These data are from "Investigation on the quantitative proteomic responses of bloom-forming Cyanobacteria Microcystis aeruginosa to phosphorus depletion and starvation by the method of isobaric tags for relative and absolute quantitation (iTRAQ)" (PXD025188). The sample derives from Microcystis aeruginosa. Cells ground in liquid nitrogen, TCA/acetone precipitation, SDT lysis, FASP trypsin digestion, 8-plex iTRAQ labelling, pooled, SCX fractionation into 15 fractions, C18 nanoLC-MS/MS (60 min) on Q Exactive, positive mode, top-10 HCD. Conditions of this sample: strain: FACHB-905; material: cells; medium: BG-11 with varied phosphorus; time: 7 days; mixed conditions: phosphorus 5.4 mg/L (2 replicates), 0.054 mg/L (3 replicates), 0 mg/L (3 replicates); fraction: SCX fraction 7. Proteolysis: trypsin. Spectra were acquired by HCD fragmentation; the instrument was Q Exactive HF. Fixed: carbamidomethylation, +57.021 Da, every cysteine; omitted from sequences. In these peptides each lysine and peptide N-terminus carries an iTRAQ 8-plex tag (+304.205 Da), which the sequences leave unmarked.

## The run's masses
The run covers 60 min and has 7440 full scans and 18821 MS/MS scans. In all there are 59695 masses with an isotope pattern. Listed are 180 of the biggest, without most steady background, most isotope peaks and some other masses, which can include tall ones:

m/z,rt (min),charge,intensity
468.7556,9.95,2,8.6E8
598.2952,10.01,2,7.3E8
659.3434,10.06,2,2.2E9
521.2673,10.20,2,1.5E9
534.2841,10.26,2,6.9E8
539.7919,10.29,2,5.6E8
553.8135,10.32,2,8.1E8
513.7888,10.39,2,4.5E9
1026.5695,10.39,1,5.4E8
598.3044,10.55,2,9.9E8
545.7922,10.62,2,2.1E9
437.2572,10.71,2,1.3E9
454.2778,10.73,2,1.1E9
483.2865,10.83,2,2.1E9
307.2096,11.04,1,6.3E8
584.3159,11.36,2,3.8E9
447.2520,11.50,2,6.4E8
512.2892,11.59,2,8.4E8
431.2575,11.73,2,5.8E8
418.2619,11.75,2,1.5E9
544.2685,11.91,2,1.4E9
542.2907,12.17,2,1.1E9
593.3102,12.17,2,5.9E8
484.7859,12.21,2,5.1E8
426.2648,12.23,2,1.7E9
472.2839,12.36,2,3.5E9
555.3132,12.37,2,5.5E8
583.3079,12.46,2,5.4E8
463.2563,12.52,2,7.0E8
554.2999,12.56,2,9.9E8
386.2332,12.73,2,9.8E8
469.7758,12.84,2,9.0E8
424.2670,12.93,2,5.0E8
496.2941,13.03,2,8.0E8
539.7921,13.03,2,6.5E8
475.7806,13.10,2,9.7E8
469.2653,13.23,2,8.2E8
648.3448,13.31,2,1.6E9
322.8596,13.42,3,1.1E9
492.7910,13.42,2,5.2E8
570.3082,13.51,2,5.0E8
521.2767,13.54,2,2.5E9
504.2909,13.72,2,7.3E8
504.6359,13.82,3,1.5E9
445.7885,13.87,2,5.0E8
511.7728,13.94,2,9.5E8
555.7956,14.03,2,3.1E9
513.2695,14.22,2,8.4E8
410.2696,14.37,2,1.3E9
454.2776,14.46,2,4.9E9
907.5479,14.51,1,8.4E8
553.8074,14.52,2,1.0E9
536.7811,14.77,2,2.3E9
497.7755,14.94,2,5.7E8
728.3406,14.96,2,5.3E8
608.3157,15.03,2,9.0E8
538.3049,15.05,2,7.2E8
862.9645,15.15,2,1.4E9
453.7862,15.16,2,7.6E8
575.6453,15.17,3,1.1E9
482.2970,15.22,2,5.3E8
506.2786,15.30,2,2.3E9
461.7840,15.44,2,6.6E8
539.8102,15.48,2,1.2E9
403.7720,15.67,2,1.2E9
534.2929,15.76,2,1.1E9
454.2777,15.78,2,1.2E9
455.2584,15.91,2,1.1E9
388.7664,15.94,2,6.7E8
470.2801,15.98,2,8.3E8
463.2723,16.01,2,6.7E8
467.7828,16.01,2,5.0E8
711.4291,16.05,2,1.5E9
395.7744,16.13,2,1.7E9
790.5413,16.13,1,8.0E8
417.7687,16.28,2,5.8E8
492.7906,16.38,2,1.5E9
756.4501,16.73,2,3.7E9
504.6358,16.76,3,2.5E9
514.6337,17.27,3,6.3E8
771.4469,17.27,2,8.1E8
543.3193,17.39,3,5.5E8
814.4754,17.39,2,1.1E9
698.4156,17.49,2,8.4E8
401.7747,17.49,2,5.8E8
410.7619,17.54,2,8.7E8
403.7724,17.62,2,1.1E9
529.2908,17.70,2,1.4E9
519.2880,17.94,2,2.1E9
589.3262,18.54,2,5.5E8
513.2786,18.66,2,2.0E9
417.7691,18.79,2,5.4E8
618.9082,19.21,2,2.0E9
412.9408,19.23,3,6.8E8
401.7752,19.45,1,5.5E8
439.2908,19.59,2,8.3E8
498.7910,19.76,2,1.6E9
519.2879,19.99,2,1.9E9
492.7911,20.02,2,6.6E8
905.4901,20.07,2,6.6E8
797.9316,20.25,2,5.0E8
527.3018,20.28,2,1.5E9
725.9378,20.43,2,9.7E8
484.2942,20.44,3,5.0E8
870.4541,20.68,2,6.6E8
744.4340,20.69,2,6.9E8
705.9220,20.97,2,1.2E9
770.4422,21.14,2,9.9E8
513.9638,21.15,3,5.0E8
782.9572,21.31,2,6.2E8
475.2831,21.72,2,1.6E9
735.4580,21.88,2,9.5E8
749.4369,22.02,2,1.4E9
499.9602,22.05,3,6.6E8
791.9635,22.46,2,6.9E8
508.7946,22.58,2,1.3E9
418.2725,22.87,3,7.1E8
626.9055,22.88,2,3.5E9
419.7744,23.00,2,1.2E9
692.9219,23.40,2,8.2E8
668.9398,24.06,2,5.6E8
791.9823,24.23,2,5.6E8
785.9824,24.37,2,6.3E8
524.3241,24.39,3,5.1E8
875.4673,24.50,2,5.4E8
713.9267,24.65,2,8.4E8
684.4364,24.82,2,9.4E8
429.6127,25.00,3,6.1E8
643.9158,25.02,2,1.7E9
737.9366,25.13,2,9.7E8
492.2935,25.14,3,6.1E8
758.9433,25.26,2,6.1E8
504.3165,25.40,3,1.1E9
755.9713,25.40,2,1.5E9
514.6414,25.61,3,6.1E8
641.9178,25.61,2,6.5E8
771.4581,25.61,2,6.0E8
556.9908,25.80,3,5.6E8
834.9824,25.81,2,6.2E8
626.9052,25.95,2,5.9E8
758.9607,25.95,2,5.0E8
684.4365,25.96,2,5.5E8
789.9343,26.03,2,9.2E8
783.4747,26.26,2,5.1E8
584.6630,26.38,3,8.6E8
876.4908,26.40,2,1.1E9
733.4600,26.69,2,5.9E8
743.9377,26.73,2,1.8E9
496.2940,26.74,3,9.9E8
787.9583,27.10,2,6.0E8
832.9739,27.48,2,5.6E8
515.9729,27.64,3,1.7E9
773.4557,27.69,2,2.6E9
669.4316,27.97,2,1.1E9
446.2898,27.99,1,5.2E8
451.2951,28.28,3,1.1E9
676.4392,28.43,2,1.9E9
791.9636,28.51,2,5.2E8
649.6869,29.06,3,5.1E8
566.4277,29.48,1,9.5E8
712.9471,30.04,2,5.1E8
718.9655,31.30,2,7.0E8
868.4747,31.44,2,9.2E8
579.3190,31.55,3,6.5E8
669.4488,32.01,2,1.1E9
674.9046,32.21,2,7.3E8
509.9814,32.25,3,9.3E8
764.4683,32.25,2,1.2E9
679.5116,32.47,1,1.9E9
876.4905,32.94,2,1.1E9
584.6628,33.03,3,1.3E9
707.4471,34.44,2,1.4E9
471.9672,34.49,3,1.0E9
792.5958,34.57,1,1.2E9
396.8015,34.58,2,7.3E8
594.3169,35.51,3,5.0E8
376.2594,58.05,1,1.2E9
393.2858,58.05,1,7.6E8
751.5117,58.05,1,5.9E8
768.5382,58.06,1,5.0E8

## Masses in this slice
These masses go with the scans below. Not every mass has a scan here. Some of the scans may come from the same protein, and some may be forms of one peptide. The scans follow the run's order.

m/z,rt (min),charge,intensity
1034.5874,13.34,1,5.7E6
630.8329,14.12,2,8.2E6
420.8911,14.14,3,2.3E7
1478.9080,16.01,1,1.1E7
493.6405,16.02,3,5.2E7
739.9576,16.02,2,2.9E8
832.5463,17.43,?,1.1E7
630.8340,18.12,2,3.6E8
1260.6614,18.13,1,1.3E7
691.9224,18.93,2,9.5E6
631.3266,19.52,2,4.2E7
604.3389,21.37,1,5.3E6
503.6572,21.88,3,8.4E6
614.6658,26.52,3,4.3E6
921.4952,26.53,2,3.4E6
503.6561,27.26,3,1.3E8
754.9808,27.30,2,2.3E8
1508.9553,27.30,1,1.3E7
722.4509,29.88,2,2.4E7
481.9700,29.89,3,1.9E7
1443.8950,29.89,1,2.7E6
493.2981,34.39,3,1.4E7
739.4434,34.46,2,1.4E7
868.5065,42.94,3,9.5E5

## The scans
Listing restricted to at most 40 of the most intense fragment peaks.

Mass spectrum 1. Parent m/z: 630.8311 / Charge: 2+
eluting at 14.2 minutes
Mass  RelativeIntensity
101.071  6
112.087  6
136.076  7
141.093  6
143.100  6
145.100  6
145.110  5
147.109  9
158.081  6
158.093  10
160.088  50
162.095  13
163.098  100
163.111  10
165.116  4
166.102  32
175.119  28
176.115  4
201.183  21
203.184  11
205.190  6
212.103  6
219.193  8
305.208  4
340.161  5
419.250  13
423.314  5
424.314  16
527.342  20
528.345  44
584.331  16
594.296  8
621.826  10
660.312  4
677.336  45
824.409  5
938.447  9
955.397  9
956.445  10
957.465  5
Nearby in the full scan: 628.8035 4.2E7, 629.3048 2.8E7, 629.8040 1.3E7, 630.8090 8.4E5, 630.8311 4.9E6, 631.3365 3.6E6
Peak labels: y1 +R (175.119) | y4 +QQY (594.296) | b1 +N (419.250) | y1-NH3 (158.093) | y5-H2O (677.336) | y6-H2O (824.409) | precursor-H2O++ (621.826) | imm. Q (101.071) | imm. R-NH3 (112.087) | imm. Y (136.076)
Possible peptides:
* NFTQQYR 95%

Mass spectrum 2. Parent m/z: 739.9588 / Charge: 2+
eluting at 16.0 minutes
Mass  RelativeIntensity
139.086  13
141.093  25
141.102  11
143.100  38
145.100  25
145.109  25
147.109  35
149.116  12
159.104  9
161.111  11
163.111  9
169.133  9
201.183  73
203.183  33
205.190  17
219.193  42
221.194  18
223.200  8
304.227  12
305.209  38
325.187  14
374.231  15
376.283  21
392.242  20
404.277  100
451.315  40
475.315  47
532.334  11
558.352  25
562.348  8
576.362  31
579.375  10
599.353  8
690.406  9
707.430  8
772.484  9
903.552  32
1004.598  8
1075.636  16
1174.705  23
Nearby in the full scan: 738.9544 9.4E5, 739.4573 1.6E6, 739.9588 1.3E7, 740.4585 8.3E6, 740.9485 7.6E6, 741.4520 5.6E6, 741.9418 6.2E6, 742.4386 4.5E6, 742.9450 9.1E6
Peak labels: y1 +K (451.315) | y2 +Q (579.375) | y3 +Q (707.430) | y5 +PV (903.552) | y6 +T (1004.598) | y7 +A (1075.636) | b1 +V (404.277) | b2 +A (475.315) | b3 +T (576.362) | b5 +PV (772.484) | y2-NH3 (562.348) | y3-NH3 (690.406) | b3-H2O (558.352) | a1 (376.283) | PVQ internal (325.187) | cleaved tag (305.209)
Possible peptides:
* VATPVQQK 99%

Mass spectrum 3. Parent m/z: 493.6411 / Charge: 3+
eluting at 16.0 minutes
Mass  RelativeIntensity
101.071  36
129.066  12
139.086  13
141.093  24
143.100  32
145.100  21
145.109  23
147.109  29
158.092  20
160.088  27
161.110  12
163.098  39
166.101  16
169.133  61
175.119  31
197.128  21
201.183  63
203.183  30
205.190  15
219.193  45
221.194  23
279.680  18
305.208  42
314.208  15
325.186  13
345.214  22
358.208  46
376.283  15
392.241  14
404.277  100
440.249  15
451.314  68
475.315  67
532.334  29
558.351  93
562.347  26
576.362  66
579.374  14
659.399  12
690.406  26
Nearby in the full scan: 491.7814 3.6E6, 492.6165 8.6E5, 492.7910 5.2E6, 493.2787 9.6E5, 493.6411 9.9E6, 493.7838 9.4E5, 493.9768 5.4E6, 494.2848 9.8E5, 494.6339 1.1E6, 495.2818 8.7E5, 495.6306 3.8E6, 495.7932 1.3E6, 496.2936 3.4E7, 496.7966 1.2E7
Same neutral mass as scan 2, at another charge and at about the same time. The peaks in common include that scan's b1, b2, b3, y1 and y2.
Peak labels: y1 +K (451.314) | y2 +Q (579.374) | b1 +V (404.277) | b2 +A (475.315) | b3 +T (576.362) | y2-NH3 (562.347) | y3-NH3 (690.406) | b3-H2O (558.351) | a1 (376.283) | PVQ internal (325.186) | imm. Q (101.071) | cleaved tag (305.208)
Possible peptides:
* VATPVQQK 98%

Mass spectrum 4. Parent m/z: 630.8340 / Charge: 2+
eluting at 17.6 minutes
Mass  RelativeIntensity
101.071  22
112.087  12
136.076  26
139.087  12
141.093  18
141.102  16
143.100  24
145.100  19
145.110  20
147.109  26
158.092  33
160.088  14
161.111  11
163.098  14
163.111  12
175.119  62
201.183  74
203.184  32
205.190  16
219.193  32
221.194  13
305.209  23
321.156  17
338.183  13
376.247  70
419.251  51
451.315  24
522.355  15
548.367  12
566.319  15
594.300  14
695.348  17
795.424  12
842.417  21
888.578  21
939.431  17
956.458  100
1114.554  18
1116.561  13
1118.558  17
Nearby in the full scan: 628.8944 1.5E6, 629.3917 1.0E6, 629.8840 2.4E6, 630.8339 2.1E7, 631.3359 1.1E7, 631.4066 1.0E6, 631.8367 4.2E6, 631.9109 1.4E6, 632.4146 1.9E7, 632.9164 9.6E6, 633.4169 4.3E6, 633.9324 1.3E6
The same precursor as scan 1, but 3 min later. The peaks in common include scan 1's b1, y1 and y4.
Peak labels: y1 +R (175.119) | y2 +Y (338.183) | y4 +QQ (594.300) | y5 +T (695.348) | y6 +F (842.417) | b1 +N (419.251) | b2 +F (566.319) | b4 +TQ (795.424) | y1-NH3 (158.092) | y2-NH3 (321.156) | imm. Q (101.071) | imm. R-NH3 (112.087) | imm. Y (136.076)
Possible peptides:
* NFTQQYR 99%

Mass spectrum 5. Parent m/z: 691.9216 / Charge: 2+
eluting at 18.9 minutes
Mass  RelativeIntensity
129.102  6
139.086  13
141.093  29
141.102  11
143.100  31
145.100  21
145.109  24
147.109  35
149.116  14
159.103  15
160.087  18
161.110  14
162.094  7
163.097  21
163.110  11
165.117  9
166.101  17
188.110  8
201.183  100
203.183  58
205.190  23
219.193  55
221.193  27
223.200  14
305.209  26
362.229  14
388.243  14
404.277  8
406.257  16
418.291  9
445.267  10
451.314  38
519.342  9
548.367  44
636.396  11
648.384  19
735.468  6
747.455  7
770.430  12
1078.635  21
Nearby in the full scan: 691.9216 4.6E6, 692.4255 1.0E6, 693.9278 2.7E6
Peak labels: y1 +K (451.314) | y3 +GQ (636.396) | y4 +V (735.468) | b1 +T (406.257) | b2 +L (519.342) | b3 +E (648.384) | b4 +V (747.455) | cleaved tag (305.209)
Possible peptides:
* TLEVGQK 90%

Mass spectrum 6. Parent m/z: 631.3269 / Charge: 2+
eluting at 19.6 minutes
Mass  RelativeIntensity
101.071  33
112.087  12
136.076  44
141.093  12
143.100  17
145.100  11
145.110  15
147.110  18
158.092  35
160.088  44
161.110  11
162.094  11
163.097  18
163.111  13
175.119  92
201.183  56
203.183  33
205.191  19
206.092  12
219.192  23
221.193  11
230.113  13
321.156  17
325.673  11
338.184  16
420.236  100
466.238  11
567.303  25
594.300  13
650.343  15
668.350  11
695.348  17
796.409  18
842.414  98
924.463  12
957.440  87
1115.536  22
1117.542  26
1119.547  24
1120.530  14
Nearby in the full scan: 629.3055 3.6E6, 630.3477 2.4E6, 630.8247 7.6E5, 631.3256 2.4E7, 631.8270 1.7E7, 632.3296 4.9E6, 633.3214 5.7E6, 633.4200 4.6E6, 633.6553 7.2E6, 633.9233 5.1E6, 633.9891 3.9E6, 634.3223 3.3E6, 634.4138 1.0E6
Relative to scan 4, this peptide measures about 0.99 Da heavier. The peaks in common include that scan's y1, y2, y4, y5 and y6. Moved by the same mass: that scan's b1 to 420.236, b2 to 567.303, b4 to 796.409.
Peak labels: y1 +R (175.119) | y2 +Y (338.184) | y3 +Q (466.238) | y4 +Q (594.300) | y5 +T (695.348) | y6 +F (842.414) | b1 +N(deam) (420.236) | b2 +F (567.303) | b3 +T (668.350) | b4 +Q (796.409) | b5 +Q (924.463) | y1-NH3 (158.092) | y2-NH3 (321.156) | b3-H2O (650.343) | TQ internal (230.113) | imm. Q (101.071) | imm. R-NH3 (112.087) | imm. Y (136.076)
Possible peptides:
* N(deam)FTQQYR 99%

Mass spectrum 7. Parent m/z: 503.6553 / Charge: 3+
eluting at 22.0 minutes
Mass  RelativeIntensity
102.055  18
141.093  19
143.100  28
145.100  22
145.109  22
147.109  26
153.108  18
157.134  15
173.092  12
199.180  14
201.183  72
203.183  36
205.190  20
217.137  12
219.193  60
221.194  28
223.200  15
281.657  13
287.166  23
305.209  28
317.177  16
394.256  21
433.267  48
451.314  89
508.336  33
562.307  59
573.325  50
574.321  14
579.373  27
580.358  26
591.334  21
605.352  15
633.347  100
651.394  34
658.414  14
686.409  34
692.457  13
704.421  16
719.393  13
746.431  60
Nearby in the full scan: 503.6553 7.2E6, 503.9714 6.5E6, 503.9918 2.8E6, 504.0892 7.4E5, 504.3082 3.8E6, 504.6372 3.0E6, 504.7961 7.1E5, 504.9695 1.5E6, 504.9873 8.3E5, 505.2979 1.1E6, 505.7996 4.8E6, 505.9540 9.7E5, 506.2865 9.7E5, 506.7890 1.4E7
Peak labels: y1 +K (451.314) | y2 +G (508.336) | y3 +A (579.373) | y4 +L (692.457) | b3 +ATN (591.334) | b4 +I (704.421) | b3-H2O (573.325) | b4-H2O (686.409) | cleaved tag (305.209)
Possible peptides:
* ATNILLAGK 99%

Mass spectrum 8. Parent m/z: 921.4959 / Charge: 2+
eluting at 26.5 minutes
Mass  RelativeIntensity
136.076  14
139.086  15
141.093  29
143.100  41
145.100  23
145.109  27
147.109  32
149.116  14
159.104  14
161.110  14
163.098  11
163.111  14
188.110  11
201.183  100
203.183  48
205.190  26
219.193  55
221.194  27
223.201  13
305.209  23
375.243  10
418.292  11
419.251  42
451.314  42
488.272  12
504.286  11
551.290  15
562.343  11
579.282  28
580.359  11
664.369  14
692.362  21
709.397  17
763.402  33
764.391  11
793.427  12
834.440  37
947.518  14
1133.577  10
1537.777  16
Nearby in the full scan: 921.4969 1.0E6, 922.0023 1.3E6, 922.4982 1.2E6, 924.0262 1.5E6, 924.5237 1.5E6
Peak labels: y1 +K (451.314) | y2 +E (580.359) | y3 +E (709.397) | b1 +N (419.251) | b2 +C (579.282) | b3 +I (692.362) | b4 +A (763.402) | b5 +A (834.440) | b6 +L (947.518) | b8 +AD (1133.577) | y2-H2O (562.343) | a2 (551.290) | a3 (664.369) | cleaved tag (305.209)
Possible peptides:
* NCIAALADEEK 99%

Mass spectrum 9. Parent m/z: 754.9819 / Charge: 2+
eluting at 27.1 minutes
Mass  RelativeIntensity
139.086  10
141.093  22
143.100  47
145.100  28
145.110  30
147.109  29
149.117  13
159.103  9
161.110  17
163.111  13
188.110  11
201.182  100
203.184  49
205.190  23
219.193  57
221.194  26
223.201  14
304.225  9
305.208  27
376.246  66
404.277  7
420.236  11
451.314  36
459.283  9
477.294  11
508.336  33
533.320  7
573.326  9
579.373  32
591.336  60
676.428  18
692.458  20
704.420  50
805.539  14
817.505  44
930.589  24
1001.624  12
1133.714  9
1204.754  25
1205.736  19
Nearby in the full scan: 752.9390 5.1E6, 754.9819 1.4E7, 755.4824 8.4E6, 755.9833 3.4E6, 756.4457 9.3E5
The same neutral mass as scan 7, at another charge, but 5 min later. Shared peaks include that scan's b3, b4, y1, y2, y3 and y4.
Peak labels: y1 +K (451.314) | y2 +G (508.336) | y3 +A (579.373) | y4 +L (692.458) | y5 +L (805.539) | y8 +TNI (1133.714) | b1 +A (376.246) | b2 +T (477.294) | b3 +N (591.336) | b4 +I (704.420) | b5 +L (817.505) | b6 +L (930.589) | b7 +A (1001.624) | b2-H2O (459.283) | b3-H2O (573.326) | a4 (676.428) | cleaved tag (305.208)
Possible peptides:
* ATNILLAGK 99%

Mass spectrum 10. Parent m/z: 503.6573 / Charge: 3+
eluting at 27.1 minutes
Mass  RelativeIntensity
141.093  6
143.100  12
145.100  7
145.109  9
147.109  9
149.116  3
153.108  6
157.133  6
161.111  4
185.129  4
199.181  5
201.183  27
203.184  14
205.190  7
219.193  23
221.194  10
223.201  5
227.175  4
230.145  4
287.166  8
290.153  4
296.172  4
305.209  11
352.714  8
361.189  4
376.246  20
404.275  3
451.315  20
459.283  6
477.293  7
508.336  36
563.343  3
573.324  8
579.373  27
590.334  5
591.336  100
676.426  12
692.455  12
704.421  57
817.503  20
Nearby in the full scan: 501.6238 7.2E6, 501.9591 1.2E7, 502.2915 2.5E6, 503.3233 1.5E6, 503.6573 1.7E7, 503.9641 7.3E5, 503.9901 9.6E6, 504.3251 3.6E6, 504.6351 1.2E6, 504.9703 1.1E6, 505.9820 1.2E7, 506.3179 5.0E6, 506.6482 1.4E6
The same neutral mass as scan 9, in a different charge state and at about the same time. Shared peaks include scan 9's b2, b3, b4, b5, y1, y2, y3 and y4.
Peak labels: y1 +K (451.315) | y2 +G (508.336) | y3 +A (579.373) | y4 +L (692.455) | b1 +A (376.246) | b2 +T (477.293) | b3 +N (591.336) | b4 +I (704.421) | b5 +L (817.503) | b2-H2O (459.283) | b3-H2O (573.324) | a3 (563.343) | a4 (676.426) | LA-CO internal (157.133) | LA internal (185.129) | IL-CO internal (199.181) | IL internal (227.175) | cleaved tag (305.209)
Possible peptides:
* ATNILLAGK 99%

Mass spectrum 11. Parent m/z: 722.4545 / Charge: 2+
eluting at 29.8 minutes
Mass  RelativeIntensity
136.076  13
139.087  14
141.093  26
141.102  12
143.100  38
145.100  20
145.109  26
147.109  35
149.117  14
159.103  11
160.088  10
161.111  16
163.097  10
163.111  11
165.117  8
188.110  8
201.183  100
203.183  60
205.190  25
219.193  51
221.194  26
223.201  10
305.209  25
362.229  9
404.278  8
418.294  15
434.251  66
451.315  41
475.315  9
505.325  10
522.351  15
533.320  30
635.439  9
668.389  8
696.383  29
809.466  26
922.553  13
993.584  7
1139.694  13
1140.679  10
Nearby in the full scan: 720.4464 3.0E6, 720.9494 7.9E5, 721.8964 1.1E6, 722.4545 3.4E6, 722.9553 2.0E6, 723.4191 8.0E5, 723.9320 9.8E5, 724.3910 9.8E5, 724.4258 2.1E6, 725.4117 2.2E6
Peak labels: y1 +K (451.315) | y2 +A (522.351) | y3 +L (635.439) | b1 +E (434.251) | b2 +V (533.320) | b3 +Y (696.383) | b4 +L (809.466) | b5 +L (922.553) | b6 +A (993.584) | a2 (505.325) | a3 (668.389) | imm. Y (136.076) | cleaved tag (305.209)
Possible peptides:
* EVYLLAK 99%

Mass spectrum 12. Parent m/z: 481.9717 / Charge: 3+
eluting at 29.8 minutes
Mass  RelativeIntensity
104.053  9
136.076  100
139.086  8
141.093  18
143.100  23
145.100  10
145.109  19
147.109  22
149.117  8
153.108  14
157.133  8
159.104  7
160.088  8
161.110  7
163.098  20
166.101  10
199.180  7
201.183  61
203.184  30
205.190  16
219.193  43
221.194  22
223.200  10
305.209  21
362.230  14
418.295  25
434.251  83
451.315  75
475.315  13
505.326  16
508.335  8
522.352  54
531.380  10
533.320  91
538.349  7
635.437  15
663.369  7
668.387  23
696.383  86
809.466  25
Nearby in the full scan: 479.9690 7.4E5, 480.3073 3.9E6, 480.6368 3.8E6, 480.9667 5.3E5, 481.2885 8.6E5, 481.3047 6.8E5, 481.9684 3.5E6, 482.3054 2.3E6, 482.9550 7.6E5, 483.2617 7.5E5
The same neutral mass as scan 11, in a different charge state and at about the same time. Recurring here: that scan's b1, b2, b3, b4, y1, y2 and y3.
Peak labels: y1 +K (451.315) | y2 +A (522.352) | y3 +L (635.437) | b1 +E (434.251) | b2 +V (533.320) | b3 +Y (696.383) | b4 +L (809.466) | a2 (505.326) | a3 (668.387) | imm. Y (136.076) | cleaved tag (305.209)
Possible peptides:
* EVYLLAK 99%

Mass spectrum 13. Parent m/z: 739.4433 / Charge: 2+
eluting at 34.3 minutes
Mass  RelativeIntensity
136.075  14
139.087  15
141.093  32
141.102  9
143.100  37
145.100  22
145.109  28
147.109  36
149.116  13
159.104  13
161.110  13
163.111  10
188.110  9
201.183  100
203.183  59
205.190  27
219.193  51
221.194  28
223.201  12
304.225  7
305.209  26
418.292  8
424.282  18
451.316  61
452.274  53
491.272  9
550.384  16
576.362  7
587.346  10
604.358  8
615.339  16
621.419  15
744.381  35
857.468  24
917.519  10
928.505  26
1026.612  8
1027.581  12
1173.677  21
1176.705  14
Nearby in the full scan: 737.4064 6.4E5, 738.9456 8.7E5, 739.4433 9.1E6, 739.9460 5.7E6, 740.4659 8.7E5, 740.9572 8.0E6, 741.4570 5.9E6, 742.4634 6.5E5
Peak labels: y1 +K (451.316) | y2 +V (550.384) | y3 +A (621.419) | y6 +YEL (1026.612) | b1 +F (452.274) | b2 +Y (615.339) | b3 +E (744.381) | b4 +L (857.468) | b5 +A (928.505) | b6 +V (1027.581) | a1 (424.282) | a2 (587.346) | imm. Y (136.075) | cleaved tag (305.209)
Possible peptides:
* FYELAVK 99%

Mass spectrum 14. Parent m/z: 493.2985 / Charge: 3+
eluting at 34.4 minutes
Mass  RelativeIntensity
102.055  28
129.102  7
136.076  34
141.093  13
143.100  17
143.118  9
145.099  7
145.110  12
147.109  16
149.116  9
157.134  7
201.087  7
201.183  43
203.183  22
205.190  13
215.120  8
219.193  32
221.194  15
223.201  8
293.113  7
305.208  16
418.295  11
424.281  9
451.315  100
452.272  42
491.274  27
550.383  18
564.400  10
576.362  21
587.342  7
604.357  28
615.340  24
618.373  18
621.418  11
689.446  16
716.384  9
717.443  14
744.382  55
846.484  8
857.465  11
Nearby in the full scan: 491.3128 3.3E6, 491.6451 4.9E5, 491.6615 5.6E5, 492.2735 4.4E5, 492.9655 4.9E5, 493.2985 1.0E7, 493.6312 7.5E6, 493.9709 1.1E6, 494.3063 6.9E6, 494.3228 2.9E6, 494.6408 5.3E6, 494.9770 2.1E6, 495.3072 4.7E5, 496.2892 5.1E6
The same neutral mass as scan 13, in a different charge state and at about the same time. Shared peaks include scan 13's b2, b3, b4, y1, y2 and y3.
Peak labels: y1 +K (451.315) | y2 +V (550.383) | y3 +A (621.418) | b2 +FY (615.340) | b3 +E (744.382) | b4 +L (857.465) | a1 (424.281) | a2 (587.342) | a3 (716.384) | imm. E (102.055) | imm. Y (136.076) | cleaved tag (305.208)
Possible peptides:
* FYELAVK 98%

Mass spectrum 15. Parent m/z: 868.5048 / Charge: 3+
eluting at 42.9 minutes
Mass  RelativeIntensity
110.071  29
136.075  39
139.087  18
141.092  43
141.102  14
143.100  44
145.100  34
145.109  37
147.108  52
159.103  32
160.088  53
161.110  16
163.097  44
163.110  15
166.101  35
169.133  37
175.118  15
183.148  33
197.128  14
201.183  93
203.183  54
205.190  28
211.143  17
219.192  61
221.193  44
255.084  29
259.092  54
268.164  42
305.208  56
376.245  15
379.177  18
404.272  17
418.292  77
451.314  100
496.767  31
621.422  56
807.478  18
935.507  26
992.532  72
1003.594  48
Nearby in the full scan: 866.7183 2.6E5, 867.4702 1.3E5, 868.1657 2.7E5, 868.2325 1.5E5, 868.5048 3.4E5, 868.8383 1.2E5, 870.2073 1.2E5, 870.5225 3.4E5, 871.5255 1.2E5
Peak labels: y1 +K (451.314) | y3 +GL (621.422) | y5 +AD (807.478) | y7 +PV (1003.594) | b1 +I (418.292) | b6 (935.507) | b7 +G (992.532) | GPL internal (268.164) | imm. Y (136.075) | cleaved tag (305.208)
Possible peptides:
* IGPEYAGPLGVLQPVADGLK via the M+1 peak 90%

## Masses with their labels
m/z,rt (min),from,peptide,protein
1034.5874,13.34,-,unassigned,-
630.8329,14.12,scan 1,NFTQQYR,ahcY
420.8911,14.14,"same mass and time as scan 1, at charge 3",NFTQQYR,ahcY
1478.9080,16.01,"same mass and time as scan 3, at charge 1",VATPVQQK,ahcY
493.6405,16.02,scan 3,VATPVQQK,ahcY
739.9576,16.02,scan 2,VATPVQQK,ahcY
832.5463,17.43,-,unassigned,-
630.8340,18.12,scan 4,NFTQQYR,ahcY
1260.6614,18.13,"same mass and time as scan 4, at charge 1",NFTQQYR,ahcY
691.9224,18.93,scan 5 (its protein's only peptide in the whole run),TLEVGQK,thioredoxin-dependent peroxiredoxin (B0JTL1) (rests on one peptide)
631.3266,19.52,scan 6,N(deam)FTQQYR,ahcY
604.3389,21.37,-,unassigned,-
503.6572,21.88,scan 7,ATNILLAGK,ahcY
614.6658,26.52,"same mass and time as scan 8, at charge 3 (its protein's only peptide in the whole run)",NCIAALADEEK,Putative gluconeogenesis factor (B0JFH4) (rests on one peptide)
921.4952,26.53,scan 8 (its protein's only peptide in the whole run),NCIAALADEEK,Putative gluconeogenesis factor (B0JFH4) (rests on one peptide)
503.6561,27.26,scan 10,ATNILLAGK,ahcY
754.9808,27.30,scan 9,ATNILLAGK,ahcY
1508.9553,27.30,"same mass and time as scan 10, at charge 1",ATNILLAGK,ahcY
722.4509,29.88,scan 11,EVYLLAK,Creatininase (B0JY47)
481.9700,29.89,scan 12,EVYLLAK,Creatininase (B0JY47)
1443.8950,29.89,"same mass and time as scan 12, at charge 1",EVYLLAK,Creatininase (B0JY47)
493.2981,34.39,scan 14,FYELAVK,Creatininase (B0JY47)
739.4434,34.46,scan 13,FYELAVK,Creatininase (B0JY47)
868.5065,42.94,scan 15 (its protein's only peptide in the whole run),IGPEYAGPLGVLQPVADGLK via the M+1 peak,ndhA (rests on one peptide)

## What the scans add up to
- Scans 1, 2, 3, 4, 6, 7, 9 and 10: 3 peptides of Adenosylhomocysteinase (ahcY, B0JWW0). These scans cover residues 2-9, 207-215 and 324-330 of its 425 residues.
- Scans 11, 12, 13 and 14: 2 peptides of Creatininase (MAE_52630, B0JY47). These scans cover residues 151-157 and 229-235 of its 255 residues.